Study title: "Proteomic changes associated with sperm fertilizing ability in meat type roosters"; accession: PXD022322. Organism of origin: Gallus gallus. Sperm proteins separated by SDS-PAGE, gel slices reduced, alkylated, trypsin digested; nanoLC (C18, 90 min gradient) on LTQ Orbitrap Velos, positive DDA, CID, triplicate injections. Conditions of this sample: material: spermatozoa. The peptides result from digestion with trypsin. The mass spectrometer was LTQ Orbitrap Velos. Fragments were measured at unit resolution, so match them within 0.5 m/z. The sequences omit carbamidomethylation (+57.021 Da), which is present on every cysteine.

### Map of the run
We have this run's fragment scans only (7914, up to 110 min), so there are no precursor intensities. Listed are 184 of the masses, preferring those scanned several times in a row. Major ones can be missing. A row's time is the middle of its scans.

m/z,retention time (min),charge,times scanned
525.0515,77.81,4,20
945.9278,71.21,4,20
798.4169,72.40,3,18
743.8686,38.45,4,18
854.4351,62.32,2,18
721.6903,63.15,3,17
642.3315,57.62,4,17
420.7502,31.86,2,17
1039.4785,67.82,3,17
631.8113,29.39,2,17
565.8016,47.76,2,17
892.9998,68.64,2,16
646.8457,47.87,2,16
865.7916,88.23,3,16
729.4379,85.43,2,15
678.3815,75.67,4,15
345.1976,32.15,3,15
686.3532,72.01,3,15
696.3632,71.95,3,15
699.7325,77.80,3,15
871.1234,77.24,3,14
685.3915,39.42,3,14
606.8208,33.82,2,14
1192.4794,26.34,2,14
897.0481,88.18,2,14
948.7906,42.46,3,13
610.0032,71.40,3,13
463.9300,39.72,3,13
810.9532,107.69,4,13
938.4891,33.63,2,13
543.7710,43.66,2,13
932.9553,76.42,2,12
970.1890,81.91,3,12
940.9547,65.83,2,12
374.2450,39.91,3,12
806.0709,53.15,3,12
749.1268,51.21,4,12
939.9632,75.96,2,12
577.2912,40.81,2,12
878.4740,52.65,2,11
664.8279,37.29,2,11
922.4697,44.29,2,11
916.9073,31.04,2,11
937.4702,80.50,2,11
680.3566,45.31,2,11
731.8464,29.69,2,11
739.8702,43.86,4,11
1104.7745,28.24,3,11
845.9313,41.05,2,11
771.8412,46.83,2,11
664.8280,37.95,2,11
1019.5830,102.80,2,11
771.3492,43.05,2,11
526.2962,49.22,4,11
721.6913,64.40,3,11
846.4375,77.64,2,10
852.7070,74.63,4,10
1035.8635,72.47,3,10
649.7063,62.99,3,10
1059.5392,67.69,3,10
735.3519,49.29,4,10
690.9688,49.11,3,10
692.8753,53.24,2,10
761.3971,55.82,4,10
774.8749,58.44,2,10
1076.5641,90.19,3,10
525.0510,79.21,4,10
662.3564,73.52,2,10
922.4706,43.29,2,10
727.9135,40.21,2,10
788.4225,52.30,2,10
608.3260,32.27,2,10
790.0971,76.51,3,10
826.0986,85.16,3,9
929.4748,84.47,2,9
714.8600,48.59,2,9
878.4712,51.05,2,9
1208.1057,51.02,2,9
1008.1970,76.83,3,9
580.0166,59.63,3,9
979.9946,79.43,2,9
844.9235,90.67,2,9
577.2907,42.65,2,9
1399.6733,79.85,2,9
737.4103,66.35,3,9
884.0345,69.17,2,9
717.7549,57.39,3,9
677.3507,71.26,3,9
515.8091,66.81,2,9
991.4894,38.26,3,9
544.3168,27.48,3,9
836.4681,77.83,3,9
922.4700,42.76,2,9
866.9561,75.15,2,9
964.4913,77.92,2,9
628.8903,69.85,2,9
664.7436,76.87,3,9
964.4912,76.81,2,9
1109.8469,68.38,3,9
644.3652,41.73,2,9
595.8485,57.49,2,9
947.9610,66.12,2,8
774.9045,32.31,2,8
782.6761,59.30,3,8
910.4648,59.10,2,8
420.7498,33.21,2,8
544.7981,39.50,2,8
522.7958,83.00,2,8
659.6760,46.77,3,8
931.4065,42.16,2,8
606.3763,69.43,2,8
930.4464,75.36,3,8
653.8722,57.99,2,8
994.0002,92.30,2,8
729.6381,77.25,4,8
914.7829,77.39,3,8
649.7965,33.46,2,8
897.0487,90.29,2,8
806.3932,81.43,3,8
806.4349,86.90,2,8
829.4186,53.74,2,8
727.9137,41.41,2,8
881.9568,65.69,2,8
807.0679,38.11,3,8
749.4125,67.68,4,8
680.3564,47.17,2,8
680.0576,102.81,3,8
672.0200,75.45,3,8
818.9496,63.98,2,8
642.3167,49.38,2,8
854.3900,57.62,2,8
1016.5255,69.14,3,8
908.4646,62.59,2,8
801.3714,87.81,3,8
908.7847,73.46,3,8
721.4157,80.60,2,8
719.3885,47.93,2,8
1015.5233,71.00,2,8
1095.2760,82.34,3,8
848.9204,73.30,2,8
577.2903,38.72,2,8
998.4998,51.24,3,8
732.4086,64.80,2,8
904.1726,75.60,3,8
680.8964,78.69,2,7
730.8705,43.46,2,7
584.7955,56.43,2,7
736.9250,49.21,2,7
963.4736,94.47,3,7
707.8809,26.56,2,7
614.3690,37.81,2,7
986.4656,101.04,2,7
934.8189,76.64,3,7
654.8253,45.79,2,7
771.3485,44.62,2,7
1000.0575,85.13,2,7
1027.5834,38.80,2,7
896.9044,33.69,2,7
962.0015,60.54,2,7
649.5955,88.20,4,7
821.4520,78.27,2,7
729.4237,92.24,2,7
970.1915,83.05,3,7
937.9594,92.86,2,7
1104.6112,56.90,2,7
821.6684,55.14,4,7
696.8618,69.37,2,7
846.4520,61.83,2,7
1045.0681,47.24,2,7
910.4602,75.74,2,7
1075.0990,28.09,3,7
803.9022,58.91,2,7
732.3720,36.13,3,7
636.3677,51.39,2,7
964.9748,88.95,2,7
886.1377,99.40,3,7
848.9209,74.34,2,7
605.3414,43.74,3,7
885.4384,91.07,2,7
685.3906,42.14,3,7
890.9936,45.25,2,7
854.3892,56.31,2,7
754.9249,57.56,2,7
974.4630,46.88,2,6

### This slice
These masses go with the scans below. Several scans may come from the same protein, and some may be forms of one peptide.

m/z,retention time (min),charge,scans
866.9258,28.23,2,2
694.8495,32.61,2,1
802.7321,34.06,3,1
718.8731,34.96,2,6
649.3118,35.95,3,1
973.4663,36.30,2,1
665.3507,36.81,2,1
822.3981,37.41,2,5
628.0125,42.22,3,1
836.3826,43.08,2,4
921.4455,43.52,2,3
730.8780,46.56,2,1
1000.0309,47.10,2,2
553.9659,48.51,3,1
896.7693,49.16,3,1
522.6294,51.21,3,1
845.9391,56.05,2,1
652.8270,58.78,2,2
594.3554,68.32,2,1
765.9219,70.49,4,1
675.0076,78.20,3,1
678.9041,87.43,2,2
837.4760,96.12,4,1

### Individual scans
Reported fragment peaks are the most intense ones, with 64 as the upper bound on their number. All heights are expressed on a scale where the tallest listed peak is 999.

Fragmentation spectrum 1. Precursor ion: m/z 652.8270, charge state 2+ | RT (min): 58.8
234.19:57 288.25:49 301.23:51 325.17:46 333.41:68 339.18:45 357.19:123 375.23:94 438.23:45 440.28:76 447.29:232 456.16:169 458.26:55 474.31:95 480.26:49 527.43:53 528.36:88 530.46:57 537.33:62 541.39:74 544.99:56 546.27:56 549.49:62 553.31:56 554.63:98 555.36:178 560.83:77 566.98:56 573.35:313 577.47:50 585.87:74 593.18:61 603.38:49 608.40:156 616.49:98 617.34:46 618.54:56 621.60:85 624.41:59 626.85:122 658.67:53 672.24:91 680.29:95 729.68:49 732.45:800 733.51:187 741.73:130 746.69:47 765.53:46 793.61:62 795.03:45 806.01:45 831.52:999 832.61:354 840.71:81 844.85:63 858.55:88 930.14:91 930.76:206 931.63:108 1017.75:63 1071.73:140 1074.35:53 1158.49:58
Candidate: DDGSVVVWNVSK
Conf.: 99%
From: Cilia- and flagella-associated protein 52 (TBC1D24L, A0A8V1AQ96)
Identified fragments: 234.19 y2; 288.25 b3; 333.41 y3; 357.19 b4-H2O; 375.23 b4; 447.29 y4; 456.16 b5-H2O; 474.31 b5; 555.36 b6-H2O; 573.35 b6; 616.49 y5-NH3; 617.34 y5-NH3 iso1; 672.24 b7; 732.45 y6; 733.51 y6 iso1; 831.52 y7; 832.61 y7 iso1; 858.55 b8; 930.76 y8; 931.63 y8 iso1; 1017.75 y9; 1071.73 b10; 1158.49 b11

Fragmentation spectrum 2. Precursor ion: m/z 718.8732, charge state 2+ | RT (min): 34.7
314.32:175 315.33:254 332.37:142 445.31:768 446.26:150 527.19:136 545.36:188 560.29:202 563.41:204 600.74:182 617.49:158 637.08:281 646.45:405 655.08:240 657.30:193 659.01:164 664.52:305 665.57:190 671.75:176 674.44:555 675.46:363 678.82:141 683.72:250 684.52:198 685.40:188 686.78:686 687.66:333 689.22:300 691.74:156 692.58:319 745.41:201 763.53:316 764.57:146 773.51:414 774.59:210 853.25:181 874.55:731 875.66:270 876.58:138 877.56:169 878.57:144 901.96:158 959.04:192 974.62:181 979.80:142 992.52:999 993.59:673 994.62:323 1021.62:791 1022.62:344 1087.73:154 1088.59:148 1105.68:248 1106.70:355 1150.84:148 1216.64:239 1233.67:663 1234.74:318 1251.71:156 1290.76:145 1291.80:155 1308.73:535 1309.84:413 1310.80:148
Candidate: KGTEFTVNDLQGK
Conf.: 99%
From: Ovotransferrin (P02789)
Identified fragments: 314.32 y3-H2O; 315.33 y3-NH3; 332.37 y3; 445.31 y4; 446.26 y4 iso1; 545.36 b5-H2O; 560.29 y5; 563.41 b5; 617.49 b11 2+ or y11-H2O 2+; 655.08 y12 2+; 664.52 b6; 674.44 y6; 745.41 b7-H2O; 763.53 b7; 764.57 b7 iso1; 773.51 y7; 774.59 y7 iso1; 874.55 y8; 875.66 y8 iso1; 877.56 b8; 974.62 b9-H2O; 992.52 b9; 993.59 b9 iso1; 1021.62 y9; 1022.62 y9 iso1; 1105.68 b10; 1216.64 b11-NH3; 1233.67 b11; 1234.74 b11 iso1; 1251.71 y11; 1290.76 b12; 1308.73 y12; 1309.84 y12 iso1

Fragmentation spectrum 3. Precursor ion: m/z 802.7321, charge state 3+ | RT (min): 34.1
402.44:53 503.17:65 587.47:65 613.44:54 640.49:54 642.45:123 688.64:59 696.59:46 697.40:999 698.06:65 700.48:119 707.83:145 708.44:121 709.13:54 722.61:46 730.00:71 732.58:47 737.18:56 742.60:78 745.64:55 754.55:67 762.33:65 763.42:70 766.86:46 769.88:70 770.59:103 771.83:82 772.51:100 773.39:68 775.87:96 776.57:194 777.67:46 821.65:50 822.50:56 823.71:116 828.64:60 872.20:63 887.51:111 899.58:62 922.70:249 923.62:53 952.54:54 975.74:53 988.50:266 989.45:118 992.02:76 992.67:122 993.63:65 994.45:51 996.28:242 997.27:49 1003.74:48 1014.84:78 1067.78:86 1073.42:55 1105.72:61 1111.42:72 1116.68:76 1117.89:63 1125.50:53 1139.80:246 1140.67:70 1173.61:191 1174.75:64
Against scan 2, the neutral mass is about 969.44 Da heavier. The peaks in common include scan 2's b7, b9 and b10. Moved by the same mass, divided by the ion's charge: that scan's y12 2+ to 1139.80 (y21 2+ here).
Candidate: KGTEFTVNDLQGKTSCHTGLGR
Conf.: 99%
From: Ovotransferrin (P02789)
Identified fragments: 402.44 y4; 587.47 y11 2+; 640.49 y6; 642.45 y12-H2O 2+; 707.83 y13 2+ or y19 3+; 763.42 b7; 822.50 y15 2+; 872.20 y16 2+; 887.51 y8; 922.70 y17 2+; 952.54 b17 2+; 988.50 y9; 989.45 y9 iso1; 992.67 b9; 993.63 b9 iso1; 996.28 y18 2+; 1105.72 b10; 1139.80 y21 2+; 1173.61 y11; 1174.75 y11 iso1

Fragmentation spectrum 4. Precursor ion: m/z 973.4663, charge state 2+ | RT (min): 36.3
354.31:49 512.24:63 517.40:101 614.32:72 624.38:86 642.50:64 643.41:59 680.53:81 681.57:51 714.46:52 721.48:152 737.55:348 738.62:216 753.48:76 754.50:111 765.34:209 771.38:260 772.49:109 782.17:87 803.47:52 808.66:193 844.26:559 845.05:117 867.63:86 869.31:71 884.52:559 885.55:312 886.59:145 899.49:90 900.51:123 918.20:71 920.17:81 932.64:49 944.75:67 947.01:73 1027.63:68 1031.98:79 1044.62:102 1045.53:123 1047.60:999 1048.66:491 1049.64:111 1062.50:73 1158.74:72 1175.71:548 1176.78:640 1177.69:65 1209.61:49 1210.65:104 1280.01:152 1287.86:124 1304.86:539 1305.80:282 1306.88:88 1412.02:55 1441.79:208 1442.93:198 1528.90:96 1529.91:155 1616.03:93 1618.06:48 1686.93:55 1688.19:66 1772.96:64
Candidate: CVASSHEKYFGYTGALR
Conf.: 99%
From: Ovotransferrin (P02789)
Identified fragments: 517.40 y5; 614.32 a6; 624.38 b6-H2O; 642.50 b6; 680.53 y6; 721.48 y12 2+; 737.55 y7; 738.62 y7 iso1; 753.48 b7-H2O; 771.38 b7; 772.49 b7 iso1; 808.66 y14 2+; 844.26 y15 2+; 884.52 y8; 885.55 y8 iso1; 899.49 b8; 1044.62 b9-H2O; 1045.53 b9-NH3; 1047.60 y9; 1048.66 y9 iso1; 1062.50 b9; 1158.74 y10-NH3; 1175.71 y10; 1209.61 b10; 1304.86 y11; 1305.80 y11 iso1; 1441.79 y12; 1442.93 y12 iso1; 1528.90 y13; 1616.03 y14; 1686.93 y15

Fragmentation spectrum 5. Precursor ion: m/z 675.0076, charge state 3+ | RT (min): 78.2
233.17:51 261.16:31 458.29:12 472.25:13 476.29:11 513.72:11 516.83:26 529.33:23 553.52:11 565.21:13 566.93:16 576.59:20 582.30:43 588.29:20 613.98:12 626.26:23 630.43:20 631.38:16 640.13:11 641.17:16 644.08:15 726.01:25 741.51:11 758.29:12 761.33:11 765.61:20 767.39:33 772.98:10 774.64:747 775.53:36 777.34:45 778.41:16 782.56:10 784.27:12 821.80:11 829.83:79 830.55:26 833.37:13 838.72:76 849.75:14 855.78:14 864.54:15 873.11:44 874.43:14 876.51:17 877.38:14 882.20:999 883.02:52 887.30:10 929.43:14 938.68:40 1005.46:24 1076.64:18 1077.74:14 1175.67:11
Candidate: FLSQPFQVAEVFTGHMGK
Conf.: 99%
From: ATP synthase F(1) complex catalytic subunit beta, mitochondrial (ATP5F1B, Q5ZLC5)
Identified fragments: 233.17 a2; 261.16 b2; 516.83 y14 3+; 529.33 y5; 626.26 y17 3+; 726.01 y13 2+; 767.39 b14-H2O 2+; 774.64 y14 2+; 777.34 y7; 778.41 y7 iso1; 830.55 b7-H2O; 838.72 y15 2+; 873.11 y16-H2O 2+; 882.20 y16 2+; 938.68 y17 2+; 1005.46 y9

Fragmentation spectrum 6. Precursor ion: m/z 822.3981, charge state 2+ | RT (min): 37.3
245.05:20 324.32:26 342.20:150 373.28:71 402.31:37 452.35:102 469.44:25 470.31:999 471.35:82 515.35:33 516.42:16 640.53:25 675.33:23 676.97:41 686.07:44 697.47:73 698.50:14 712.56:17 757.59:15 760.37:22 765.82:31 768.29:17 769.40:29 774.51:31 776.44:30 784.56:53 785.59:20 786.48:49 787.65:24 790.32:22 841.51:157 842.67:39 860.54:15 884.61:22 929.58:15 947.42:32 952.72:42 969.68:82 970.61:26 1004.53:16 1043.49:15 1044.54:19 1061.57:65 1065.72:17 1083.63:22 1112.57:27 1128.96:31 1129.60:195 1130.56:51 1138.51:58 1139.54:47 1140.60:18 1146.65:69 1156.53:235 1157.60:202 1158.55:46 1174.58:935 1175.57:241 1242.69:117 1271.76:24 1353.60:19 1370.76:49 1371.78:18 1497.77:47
Candidate: LCQLCQGSGGIPPEK
Conf.: 99%
From: Ovotransferrin (P02789)
Identified fragments: 373.28 y3; 402.31 b3; 452.35 y4-H2O; 470.31 y4; 471.35 y4 iso1; 515.35 b4; 640.53 y6; 675.33 b5; 686.07 y13 2+; 697.47 y7; 698.50 y7 iso1; 784.56 y8; 785.59 y8 iso1; 786.48 b6-NH3; 787.65 b6-NH3 iso1; 841.51 y9; 842.67 y9 iso1; 860.54 b7; 947.42 b8; 969.68 y10; 970.61 y10 iso1; 1004.53 b9; 1043.49 b10-H2O; 1044.54 b10-NH3; 1061.57 b10; 1112.57 y11-NH3; 1129.60 y11; 1130.56 y11 iso1; 1146.65 a11; 1156.53 b11-H2O; 1174.58 b11; 1175.57 b11 iso1; 1242.69 y12; 1271.76 b12; 1370.76 y13; 1371.78 y13 iso1; 1497.77 b14

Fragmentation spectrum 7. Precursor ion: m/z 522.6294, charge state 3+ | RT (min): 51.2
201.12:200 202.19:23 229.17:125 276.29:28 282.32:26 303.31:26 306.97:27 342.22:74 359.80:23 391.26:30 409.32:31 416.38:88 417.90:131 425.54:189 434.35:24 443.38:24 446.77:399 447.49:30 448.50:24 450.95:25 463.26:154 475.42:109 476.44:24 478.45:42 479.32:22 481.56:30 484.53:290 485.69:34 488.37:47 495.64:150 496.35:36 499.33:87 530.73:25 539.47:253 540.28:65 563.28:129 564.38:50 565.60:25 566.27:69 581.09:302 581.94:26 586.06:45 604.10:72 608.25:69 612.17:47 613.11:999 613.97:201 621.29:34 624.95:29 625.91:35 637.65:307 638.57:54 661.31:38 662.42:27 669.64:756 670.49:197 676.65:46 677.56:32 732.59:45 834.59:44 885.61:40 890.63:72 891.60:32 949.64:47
Candidate: DLLFKDSAIM[Oxidation]LKR
Conf.: 99%
From: Ovotransferrin (P02789)
Identified fragments: 201.12 a2; 229.17 b2; 303.31 y2; 342.22 b3; 416.38 y3; 417.90 y7 2+; 446.77 y11 3+; 475.42 y8 2+; 484.53 y12 3+; 539.47 y9 2+; 563.28 y4; 564.38 y4 iso1; 613.11 y10 2+; 669.64 y11 2+; 834.59 y7; 890.63 b8; 891.60 b8 iso1; 949.64 y8

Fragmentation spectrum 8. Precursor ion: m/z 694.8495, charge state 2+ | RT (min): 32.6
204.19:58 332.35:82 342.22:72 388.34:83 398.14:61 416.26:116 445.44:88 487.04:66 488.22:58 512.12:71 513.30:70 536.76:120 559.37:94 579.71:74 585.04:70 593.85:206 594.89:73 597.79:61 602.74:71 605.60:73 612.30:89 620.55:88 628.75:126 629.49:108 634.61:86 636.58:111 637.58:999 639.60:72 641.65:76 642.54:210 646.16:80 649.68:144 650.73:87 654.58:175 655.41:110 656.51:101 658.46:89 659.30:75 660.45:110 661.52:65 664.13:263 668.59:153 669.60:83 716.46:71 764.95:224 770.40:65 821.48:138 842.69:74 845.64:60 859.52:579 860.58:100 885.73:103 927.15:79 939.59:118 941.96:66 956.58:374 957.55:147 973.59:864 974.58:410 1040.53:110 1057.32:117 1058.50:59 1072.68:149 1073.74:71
Candidate: DSNVNWNNLKGK
Conf.: 99%
From: Ovotransferrin (P02789)
Identified fragments: 204.19 y2; 332.35 y3; 398.14 b4-H2O; 416.26 b4; 445.44 y4; 512.12 b5-H2O; 536.76 y9 2+; 559.37 y5; 637.58 y11 2+; 716.46 b6; 859.52 y7; 860.58 y7 iso1; 956.58 y8-NH3; 957.55 y8-NH3 iso1; 973.59 y8; 974.58 y8 iso1; 1040.53 b9-NH3; 1072.68 y9; 1073.74 y9 iso1

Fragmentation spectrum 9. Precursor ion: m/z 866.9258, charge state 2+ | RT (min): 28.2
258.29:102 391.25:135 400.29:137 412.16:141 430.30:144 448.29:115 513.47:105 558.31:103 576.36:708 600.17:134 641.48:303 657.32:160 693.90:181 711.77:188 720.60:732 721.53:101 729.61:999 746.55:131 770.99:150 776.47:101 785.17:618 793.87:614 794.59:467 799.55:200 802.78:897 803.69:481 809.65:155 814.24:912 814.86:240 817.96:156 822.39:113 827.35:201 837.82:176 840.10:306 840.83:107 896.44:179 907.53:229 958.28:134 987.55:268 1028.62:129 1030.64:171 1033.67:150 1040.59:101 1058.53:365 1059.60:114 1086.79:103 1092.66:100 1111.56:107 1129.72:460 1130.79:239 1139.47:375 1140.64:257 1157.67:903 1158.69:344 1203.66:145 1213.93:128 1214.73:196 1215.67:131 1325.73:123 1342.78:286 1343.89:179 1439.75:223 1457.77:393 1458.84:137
Candidate: ENRIQWCAVGKDEK
Conf.: 99%
From: Ovotransferrin (P02789)
Identified fragments: 258.29 y2-H2O; 391.25 y3; 400.29 b3; 513.47 b4; 558.31 y5-H2O; 576.36 y5; 641.48 b5; 729.61 b12 2+; 746.55 y7; 799.55 a6; 802.78 y13 2+; 827.35 b6; 987.55 b7; 1040.59 b8-H2O; 1058.53 b8; 1059.60 b8 iso1; 1092.66 y9; 1157.67 b9; 1158.69 b9 iso1; 1203.66 y10-NH3; 1214.73 b10; 1215.67 b10 iso1; 1325.73 b11-NH3; 1342.78 b11; 1343.89 b11 iso1; 1439.75 b12-H2O; 1457.77 b12; 1458.84 b12 iso1

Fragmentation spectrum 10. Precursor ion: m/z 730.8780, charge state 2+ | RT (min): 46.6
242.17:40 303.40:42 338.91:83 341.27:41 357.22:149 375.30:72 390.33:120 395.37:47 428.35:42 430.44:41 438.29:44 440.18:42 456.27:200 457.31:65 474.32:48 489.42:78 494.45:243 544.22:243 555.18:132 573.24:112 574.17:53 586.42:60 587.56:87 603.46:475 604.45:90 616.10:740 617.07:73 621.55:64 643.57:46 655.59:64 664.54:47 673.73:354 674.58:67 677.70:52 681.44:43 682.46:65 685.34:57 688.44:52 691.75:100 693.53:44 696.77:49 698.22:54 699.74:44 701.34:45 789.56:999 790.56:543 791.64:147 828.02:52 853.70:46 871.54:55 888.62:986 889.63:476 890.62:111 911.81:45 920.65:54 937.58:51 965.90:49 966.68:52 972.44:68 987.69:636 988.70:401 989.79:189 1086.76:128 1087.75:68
Against scan 1, the neutral mass is about 156.10 Da heavier. Recurring here: scan 1's b4, b5 and b6. Moved by the same mass: that scan's y2 to 390.33 (y3 here), y3 to 489.42 (y4 here), y4 to 603.46 (y5 here), y6 to 888.62 (y7 here), y7 to 987.69 (y8 here).
Candidate: DDGSVVVWNVSKR
Conf.: 99%
From: Cilia- and flagella-associated protein 52 (TBC1D24L, A0A8V1AQ96)
Identified fragments: 303.40 y2; 357.22 b4-H2O; 375.30 b4; 390.33 y3; 395.37 y6 2+; 456.27 b5-H2O; 457.31 b5-H2O iso1; 474.32 b5; 489.42 y4; 494.45 y8 2+; 544.22 y9 2+; 573.24 b6; 574.17 b6 iso1; 586.42 y5-NH3; 587.56 y10 2+; 603.46 y5; 604.45 y5 iso1; 616.10 y11 2+; 673.73 y12 2+; 789.56 y6; 790.56 y6 iso1; 871.54 y7-NH3; 888.62 y7; 889.63 y7 iso1; 972.44 b9; 987.69 y8; 988.70 y8 iso1; 1086.76 y9; 1087.75 y9 iso1

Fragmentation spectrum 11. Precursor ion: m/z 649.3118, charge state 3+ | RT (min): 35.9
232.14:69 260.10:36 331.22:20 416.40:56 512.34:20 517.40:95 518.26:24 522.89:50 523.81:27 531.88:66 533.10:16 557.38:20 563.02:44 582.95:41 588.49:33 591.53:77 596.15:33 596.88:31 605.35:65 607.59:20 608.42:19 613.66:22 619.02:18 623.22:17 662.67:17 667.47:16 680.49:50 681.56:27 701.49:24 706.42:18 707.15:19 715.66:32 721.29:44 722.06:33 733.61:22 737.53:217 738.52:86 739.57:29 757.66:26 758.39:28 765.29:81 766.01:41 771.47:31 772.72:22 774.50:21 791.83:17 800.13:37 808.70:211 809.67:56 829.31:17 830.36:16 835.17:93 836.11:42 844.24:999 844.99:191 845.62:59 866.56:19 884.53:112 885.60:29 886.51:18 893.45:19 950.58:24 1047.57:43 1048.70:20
Same neutral mass as scan 4, in a different charge state and at about the same time. The peaks in common include that scan's b7, y5, y6, y7, y8, y9, y14 2+ and y15 2+.
Candidate: CVASSHEKYFGYTGALR
Conf.: 99%
From: Ovotransferrin (P02789)
Identified fragments: 232.14 a2; 260.10 b2; 331.22 b3; 416.40 y4; 517.40 y5; 518.26 y5 iso1; 531.88 b9 2+; 588.49 y10 2+; 605.35 b10 2+; 680.49 y6; 681.56 y6 iso1; 737.53 y7; 738.52 y7 iso1; 765.29 y13 2+; 766.01 b13 2+; 771.47 b7; 808.70 y14 2+; 835.17 y15-H2O 2+; 844.24 y15 2+; 884.53 y8; 885.60 y8 iso1; 1047.57 y9; 1048.70 y9 iso1

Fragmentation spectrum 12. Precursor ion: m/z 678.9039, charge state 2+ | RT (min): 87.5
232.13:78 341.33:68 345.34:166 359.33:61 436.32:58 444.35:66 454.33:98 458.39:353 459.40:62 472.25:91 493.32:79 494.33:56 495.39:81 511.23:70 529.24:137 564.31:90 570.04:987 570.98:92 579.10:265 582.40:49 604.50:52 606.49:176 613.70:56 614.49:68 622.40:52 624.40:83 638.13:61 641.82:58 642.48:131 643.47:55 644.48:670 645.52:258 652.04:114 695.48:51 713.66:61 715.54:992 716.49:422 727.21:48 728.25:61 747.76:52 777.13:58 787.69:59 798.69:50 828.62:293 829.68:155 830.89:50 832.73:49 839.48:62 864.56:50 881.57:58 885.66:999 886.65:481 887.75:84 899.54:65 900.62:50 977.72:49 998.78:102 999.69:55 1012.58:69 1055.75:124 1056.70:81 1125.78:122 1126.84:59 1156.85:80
Candidate: ISTGLGIAWILGR
Conf.: 99%
From: Glutathione S-transferase 3, mitochondrial (MGST3, A0A8V0Y9R9)
Identified fragments: 232.13 y2; 341.33 b4-H2O; 345.34 y3; 359.33 b4; 444.35 a5; 454.33 b5-H2O; 458.39 y4; 459.40 y4 iso1; 472.25 b5; 570.04 y11-H2O 2+; 579.10 y11 2+; 614.49 a7; 624.40 b7-H2O; 642.48 b7; 643.47 b7 iso1; 644.48 y5; 645.52 y5 iso1; 695.48 b8-H2O; 713.66 b8; 715.54 y6; 716.49 y6 iso1; 828.62 y7; 829.68 y7 iso1; 881.57 b9-H2O; 885.66 y8; 886.65 y8 iso1; 899.54 b9; 998.78 y9; 999.69 y9 iso1; 1012.58 b10; 1055.75 y10; 1056.70 y10 iso1; 1125.78 b11; 1126.84 b11 iso1; 1156.85 y11

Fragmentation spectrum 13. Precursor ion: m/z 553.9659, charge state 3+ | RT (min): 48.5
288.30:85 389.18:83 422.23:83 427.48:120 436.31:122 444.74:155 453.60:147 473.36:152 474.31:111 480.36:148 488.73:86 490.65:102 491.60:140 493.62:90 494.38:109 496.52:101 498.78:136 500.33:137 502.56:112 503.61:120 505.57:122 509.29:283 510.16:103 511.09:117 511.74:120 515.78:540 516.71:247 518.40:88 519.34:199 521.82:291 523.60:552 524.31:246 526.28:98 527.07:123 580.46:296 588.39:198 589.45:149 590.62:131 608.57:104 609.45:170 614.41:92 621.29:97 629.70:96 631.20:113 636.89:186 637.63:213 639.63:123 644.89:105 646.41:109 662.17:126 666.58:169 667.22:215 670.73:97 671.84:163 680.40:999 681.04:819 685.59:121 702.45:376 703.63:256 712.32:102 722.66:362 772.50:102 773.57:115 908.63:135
Candidate: DGKSIISAWNDGKIR
Conf.: 99%
From: Cilia- and flagella-associated protein 52 (TBC1D24L, A0A8V1AQ96)
Identified fragments: 288.30 y2; 444.74 y7 2+; 473.36 y4; 515.78 y14 3+; 523.60 y9 2+; 580.46 y10 2+; 588.39 y5; 614.41 b6; 636.89 y11 2+; 680.40 y12 2+; 702.45 y6; 772.50 b8

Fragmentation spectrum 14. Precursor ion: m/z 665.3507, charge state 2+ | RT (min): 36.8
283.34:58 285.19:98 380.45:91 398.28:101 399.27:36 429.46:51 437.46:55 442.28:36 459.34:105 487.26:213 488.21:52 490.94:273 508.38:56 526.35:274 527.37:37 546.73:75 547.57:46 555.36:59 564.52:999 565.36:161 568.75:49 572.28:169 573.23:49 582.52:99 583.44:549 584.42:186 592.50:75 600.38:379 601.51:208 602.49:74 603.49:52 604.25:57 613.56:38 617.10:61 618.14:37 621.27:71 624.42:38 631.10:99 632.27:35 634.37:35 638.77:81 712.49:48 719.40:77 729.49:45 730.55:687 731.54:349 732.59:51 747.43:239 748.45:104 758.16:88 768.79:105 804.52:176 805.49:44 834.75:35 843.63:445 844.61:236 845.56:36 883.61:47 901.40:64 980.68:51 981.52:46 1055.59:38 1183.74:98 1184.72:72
Candidate: SDFHLFGPPGKK
Conf.: 99%
From: Ovotransferrin (P02789)
Identified fragments: 429.46 y4; 459.34 a4; 487.26 b4; 488.21 b4 iso1; 490.94 y9 2+ or b9-H2O 2+; 508.38 y5-H2O; 526.35 y5; 527.37 y5 iso1; 564.52 y10 2+; 572.28 a5; 583.44 y6; 584.42 y6 iso1; 600.38 b5; 712.49 y7-H2O; 719.40 a6; 729.49 b6-H2O; 730.55 y7; 731.54 y7 iso1; 747.43 b6; 748.45 b6 iso1; 804.52 b7; 805.49 b7 iso1; 843.63 y8; 844.61 y8 iso1; 883.61 b8-H2O; 901.40 b8; 980.68 y9; 1055.59 b10; 1183.74 b11; 1184.72 b11 iso1

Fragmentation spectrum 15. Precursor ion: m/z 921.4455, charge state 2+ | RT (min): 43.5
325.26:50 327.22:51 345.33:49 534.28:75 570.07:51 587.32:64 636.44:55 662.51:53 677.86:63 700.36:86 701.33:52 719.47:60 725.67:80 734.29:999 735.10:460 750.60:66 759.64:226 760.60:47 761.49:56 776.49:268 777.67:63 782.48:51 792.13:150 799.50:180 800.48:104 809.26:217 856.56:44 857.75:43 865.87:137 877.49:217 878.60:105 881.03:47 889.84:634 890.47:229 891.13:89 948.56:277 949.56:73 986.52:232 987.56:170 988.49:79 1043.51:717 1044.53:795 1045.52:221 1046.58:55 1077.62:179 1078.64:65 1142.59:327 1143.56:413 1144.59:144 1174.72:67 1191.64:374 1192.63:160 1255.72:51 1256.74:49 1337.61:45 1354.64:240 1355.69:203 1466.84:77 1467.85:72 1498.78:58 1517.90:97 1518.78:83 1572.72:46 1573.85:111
Candidate: IM[Oxidation]DPNIVGPEHYDVAR
Conf.: 99%
From: ATP synthase F(1) complex catalytic subunit beta, mitochondrial (ATP5F1B, Q5ZLC5)
Identified fragments: 327.22 y3-H2O; 345.33 y3; 587.32 b5; 700.36 b6; 734.29 y13 2+; 782.48 b7-NH3; 799.50 b7; 800.48 b7 iso1; 856.56 b8; 986.52 y8; 987.56 y8 iso1; 1043.51 y9; 1142.59 y10; 1191.64 a11; 1255.72 y11; 1256.74 y11 iso1; 1354.64 a12; 1466.84 y13; 1467.85 y13 iso1

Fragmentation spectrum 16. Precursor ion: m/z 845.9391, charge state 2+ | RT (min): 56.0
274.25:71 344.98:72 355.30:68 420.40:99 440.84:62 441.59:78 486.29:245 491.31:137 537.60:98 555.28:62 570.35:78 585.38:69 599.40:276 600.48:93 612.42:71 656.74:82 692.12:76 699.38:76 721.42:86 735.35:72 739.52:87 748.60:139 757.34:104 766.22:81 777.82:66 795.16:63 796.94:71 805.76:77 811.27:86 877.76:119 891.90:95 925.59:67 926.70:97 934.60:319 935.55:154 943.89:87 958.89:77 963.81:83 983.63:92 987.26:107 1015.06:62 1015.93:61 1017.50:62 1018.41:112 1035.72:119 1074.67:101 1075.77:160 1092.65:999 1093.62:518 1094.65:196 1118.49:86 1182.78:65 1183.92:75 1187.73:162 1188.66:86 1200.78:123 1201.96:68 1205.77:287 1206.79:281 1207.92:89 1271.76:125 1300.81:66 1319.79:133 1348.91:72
Candidate: TGDVIIGTGEGTVALCK
Conf.: 99%
From: Cilia- and flagella-associated protein 52 (TBC1D24L, A0A8V1AQ96)
Identified fragments: 274.25 b3; 355.30 b4-H2O; 420.40 y3; 486.29 b5; 491.31 y4; 599.40 b6; 600.48 b6 iso1; 739.52 b8-H2O; 748.60 y7; 757.34 b8; 877.76 y8; 925.59 b10-H2O; 934.60 y9; 935.55 y9 iso1; 1017.50 y10-H2O; 1035.72 y10; 1074.67 y11-H2O; 1092.65 y11; 1093.62 y11 iso1; 1182.78 b13-H2O; 1187.73 y12-H2O; 1188.66 y12-H2O iso1; 1200.78 b13; 1201.96 b13 iso1; 1205.77 y12; 1271.76 b14; 1300.81 y13-H2O

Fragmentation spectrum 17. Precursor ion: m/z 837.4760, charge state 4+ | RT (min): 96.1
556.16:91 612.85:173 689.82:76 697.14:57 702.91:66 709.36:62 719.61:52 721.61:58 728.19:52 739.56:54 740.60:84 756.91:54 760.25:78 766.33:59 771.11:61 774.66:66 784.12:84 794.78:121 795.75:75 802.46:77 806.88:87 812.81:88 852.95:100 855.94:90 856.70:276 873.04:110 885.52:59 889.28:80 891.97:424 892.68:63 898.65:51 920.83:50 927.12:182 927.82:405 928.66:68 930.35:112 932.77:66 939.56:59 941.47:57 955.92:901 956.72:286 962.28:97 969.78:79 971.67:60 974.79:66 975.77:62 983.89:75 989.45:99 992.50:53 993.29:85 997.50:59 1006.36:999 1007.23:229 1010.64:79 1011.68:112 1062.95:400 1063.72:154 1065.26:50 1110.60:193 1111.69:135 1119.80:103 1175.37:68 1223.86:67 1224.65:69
Candidate: AVLSKEYGYVILTGAASFVLVTHLAVNVGKAR
Conf.: 90%
From: Glutathione S-transferase 3, mitochondrial (MGST3, A0A8V0Y9R9)
Identified fragments: 556.16 b10 2+; 812.81 y15 2+; 855.94 y16 2+; 891.97 y17 2+; 927.12 y18 2+ or b18-H2O 2+; 955.92 y19 2+; 993.29 y28 3+; 1006.36 y20 2+; 1011.68 b9; 1062.95 y21 2+; 1110.60 b10; 1111.69 b10 iso1; 1223.86 b11

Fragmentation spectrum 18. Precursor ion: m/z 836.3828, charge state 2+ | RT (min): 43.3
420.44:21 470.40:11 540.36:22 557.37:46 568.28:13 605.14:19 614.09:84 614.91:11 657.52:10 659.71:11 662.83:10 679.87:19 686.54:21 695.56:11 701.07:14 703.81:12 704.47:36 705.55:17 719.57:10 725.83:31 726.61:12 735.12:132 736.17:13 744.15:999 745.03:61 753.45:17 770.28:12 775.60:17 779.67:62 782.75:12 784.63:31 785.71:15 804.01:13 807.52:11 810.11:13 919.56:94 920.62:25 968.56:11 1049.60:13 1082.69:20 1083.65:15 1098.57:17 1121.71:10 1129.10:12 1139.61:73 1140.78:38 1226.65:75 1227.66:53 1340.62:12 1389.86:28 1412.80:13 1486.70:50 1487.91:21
Candidate: NAPYSGYSGAFHCLK
Conf.: 99%
From: Ovotransferrin (P02789)
Identified fragments: 420.44 y3; 540.36 y4-NH3; 557.37 y4; 614.09 y11 2+; 704.47 y5; 705.55 y5 iso1; 735.12 y13-H2O 2+; 744.15 y13 2+; 753.45 b7; 779.67 y14 2+; 919.56 y8; 920.62 y8 iso1; 968.56 b10; 1139.61 y10; 1140.78 y10 iso1; 1226.65 y11; 1227.66 y11 iso1; 1389.86 y12; 1486.70 y13

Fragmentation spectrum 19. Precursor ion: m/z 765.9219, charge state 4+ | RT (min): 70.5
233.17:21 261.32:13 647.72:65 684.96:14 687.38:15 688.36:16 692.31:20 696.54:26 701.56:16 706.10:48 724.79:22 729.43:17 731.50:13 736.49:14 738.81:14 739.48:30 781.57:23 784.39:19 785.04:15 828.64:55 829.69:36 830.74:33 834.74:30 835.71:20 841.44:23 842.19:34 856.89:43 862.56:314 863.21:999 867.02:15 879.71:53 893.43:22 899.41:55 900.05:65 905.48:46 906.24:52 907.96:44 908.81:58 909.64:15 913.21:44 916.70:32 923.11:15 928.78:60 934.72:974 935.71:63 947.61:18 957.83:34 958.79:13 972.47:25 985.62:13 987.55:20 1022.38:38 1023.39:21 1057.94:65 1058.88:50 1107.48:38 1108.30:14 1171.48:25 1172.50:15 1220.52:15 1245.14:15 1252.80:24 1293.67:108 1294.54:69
Candidate: FLSQPFQVAEVFTGHM[Oxidation]GKLVPLKETIK
Conf.: 98%
From: ATP synthase F(1) complex catalytic subunit beta, mitochondrial (ATP5F1B, Q5ZLC5)
Identified fragments: 233.17 a2; 828.64 y7; 829.69 y7 iso1; 834.74 y15 2+; 862.56 y23 3+; 907.96 y16 2+; 934.72 b25 3+; 957.83 y17 2+; 1171.48 y21 2+; 1293.67 y23 2+

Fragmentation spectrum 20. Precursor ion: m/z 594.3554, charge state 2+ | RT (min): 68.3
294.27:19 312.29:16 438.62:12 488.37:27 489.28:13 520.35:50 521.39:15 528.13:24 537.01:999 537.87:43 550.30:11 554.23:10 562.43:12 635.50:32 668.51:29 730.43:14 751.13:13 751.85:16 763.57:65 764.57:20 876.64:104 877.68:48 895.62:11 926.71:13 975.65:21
Candidate: DPVLKDLLFK
Conf.: 99%
From: Ovotransferrin (P02789)
Identified fragments: 312.29 b3; 488.37 y8 2+; 520.35 y4; 521.39 y4 iso1; 528.13 y9-H2O 2+; 537.01 y9 2+; 635.50 y5; 668.51 b6; 876.64 y7; 975.65 y8

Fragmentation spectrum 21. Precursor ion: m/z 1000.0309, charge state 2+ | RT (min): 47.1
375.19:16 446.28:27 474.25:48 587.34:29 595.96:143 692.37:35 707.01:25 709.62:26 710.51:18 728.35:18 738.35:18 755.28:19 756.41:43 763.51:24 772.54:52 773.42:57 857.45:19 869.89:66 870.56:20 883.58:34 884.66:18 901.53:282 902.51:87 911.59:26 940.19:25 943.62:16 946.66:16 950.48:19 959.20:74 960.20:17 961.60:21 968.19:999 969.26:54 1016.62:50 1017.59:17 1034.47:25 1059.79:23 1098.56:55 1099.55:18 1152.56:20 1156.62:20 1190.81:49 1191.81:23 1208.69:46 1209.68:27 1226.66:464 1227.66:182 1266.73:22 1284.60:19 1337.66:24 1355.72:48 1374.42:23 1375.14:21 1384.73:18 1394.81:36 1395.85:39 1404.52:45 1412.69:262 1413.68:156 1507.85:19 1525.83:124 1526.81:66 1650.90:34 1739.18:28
Candidate: IM[Oxidation]NVIGEPIDERGPITTK
Conf.: 99%
From: ATP synthase F(1) complex catalytic subunit beta, mitochondrial (ATP5F1B, Q5ZLC5)
Identified fragments: 375.19 b3; 446.28 a4; 474.25 b4; 587.34 b5; 692.37 b12 2+; 707.01 y13 2+; 756.41 b7-NH3; 763.51 y14 2+; 772.54 y7; 773.42 b7; 869.89 y16 2+; 883.58 y8-H2O; 884.66 y8-H2O iso1; 901.53 y8; 902.51 y8 iso1; 1016.62 y9; 1017.59 y9 iso1; 1098.56 b10; 1099.55 b10 iso1; 1208.69 y11-H2O; 1226.66 y11; 1337.66 y12-H2O; 1394.81 y13-H2O; 1395.85 y13-NH3; 1412.69 y13; 1413.68 y13 iso1; 1507.85 y14-H2O; 1525.83 y14; 1526.81 y14 iso1; 1650.90 b15

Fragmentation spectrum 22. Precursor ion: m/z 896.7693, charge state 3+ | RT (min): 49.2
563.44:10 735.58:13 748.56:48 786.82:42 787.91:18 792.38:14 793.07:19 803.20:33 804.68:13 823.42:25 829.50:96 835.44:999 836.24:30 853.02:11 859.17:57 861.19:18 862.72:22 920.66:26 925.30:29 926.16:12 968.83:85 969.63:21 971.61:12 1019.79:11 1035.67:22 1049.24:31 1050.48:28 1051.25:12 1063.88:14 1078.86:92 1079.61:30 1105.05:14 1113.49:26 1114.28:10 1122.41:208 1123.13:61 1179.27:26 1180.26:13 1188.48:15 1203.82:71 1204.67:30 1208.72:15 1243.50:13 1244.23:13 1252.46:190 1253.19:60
Candidate: NAPYSGYSGAFHCLKDGKGDVAFVK
Conf.: 99%
From: Ovotransferrin (P02789)
Identified fragments: 823.42 b8-NH3; 835.44 y23 3+; 920.66 y9; 925.30 y17 2+; 968.83 y18 2+ or b18-H2O 2+; 1035.67 y10; 1078.86 y20 2+; 1122.41 y21 2+; 1203.82 y22 2+; 1252.46 y23 2+ or b12

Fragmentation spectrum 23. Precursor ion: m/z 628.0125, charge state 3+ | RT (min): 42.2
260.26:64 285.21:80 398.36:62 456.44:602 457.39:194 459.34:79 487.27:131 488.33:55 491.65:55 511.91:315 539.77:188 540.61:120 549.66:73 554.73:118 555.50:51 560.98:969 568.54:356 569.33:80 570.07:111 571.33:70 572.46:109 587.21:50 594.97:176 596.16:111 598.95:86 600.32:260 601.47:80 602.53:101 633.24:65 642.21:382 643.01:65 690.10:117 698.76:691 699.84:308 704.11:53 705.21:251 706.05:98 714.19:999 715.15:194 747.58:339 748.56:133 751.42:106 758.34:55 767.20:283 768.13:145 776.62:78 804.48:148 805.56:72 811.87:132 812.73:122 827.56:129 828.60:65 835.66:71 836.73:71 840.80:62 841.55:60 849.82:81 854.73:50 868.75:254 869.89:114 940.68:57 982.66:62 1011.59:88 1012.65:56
Compared with scan 14, the neutral mass is about 552.33 Da heavier. Shared peaks include scan 14's b4, b5, b6 and b7. Shifted by that mass, divided by the ion's charge: that scan's y10 2+ to 840.80 (y15 2+ here).
Candidate: SDFHLFGPPGKKDPVLK
Conf.: 99%
From: Ovotransferrin (P02789)
Identified fragments: 260.26 y2; 456.44 y4; 457.39 y4 iso1; 459.34 a4; 487.27 b4; 488.33 b4 iso1; 491.65 y9 2+; 511.91 y14 3+; 539.77 y10 2+; 560.98 y15 3+; 568.54 y11 2+; 571.33 y5; 600.32 b5; 601.47 b5 iso1; 642.21 y12 2+; 698.76 y13 2+; 714.19 b13 2+; 747.58 b6; 748.56 b6 iso1; 767.20 y14 2+; 804.48 b7; 805.56 b7 iso1; 811.87 b15 2+; 827.56 y7; 828.60 y7 iso1; 840.80 y15 2+; 868.75 b16 2+

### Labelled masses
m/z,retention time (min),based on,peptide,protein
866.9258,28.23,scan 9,ENRIQWCAVGKDEK,Ovotransferrin (P02789)
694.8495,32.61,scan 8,DSNVNWNNLKGK,Ovotransferrin (P02789)
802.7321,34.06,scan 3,KGTEFTVNDLQGKTSCHTGLGR,Ovotransferrin (P02789)
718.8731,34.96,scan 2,KGTEFTVNDLQGK,Ovotransferrin (P02789)
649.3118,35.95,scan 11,CVASSHEKYFGYTGALR,Ovotransferrin (P02789)
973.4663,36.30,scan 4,CVASSHEKYFGYTGALR,Ovotransferrin (P02789)
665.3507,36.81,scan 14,SDFHLFGPPGKK,Ovotransferrin (P02789)
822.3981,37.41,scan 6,LCQLCQGSGGIPPEK,Ovotransferrin (P02789)
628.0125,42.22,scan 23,SDFHLFGPPGKKDPVLK,Ovotransferrin (P02789)
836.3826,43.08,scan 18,NAPYSGYSGAFHCLK,Ovotransferrin (P02789)
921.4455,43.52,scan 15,IM[Oxidation]DPNIVGPEHYDVAR,ATP5F1B
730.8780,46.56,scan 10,DDGSVVVWNVSKR,TBC1D24L
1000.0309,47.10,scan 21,IM[Oxidation]NVIGEPIDERGPITTK,ATP5F1B
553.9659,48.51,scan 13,DGKSIISAWNDGKIR,TBC1D24L
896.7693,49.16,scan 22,NAPYSGYSGAFHCLKDGKGDVAFVK,Ovotransferrin (P02789)
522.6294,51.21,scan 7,DLLFKDSAIM[Oxidation]LKR,Ovotransferrin (P02789)
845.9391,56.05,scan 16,TGDVIIGTGEGTVALCK,TBC1D24L
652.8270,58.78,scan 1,DDGSVVVWNVSK,TBC1D24L
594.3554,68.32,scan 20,DPVLKDLLFK,Ovotransferrin (P02789)
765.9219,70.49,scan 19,FLSQPFQVAEVFTGHM[Oxidation]GKLVPLKETIK,ATP5F1B
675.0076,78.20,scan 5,FLSQPFQVAEVFTGHMGK,ATP5F1B
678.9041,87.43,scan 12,ISTGLGIAWILGR,MGST3
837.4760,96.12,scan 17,AVLSKEYGYVILTGAASFVLVTHLAVNVGKAR,MGST3

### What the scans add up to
- Scans 1, 10, 13 and 16: 4 peptides of Cilia- and flagella-associated protein 52 (TBC1D24L, A0A8V1AQ96). These scans cover residues 133-145, 260-276 and 384-398 of its 619 residues.
- Scans 2, 3, 4, 6, 7, 8, 9, 11, 14, 18, 20, 22 and 23: 12 peptides of Ovotransferrin (P02789). These scans cover residues 119-140, 204-228, 299-328, 361-374, 459-470 and 517-548 of its 705 residues.
- Scans 5, 15, 19 and 21: 4 peptides of ATP synthase F(1) complex catalytic subunit beta, mitochondrial (ATP5F1B, Q5ZLC5). These scans cover residues 149-166, 412-427 and 468-494 of its 533 residues.
- Scans 12 and 17: 2 peptides of Glutathione S-transferase 3, mitochondrial (MGST3, A0A8V0Y9R9). These scans cover residues 2-33 and 85-97 of its 145 residues.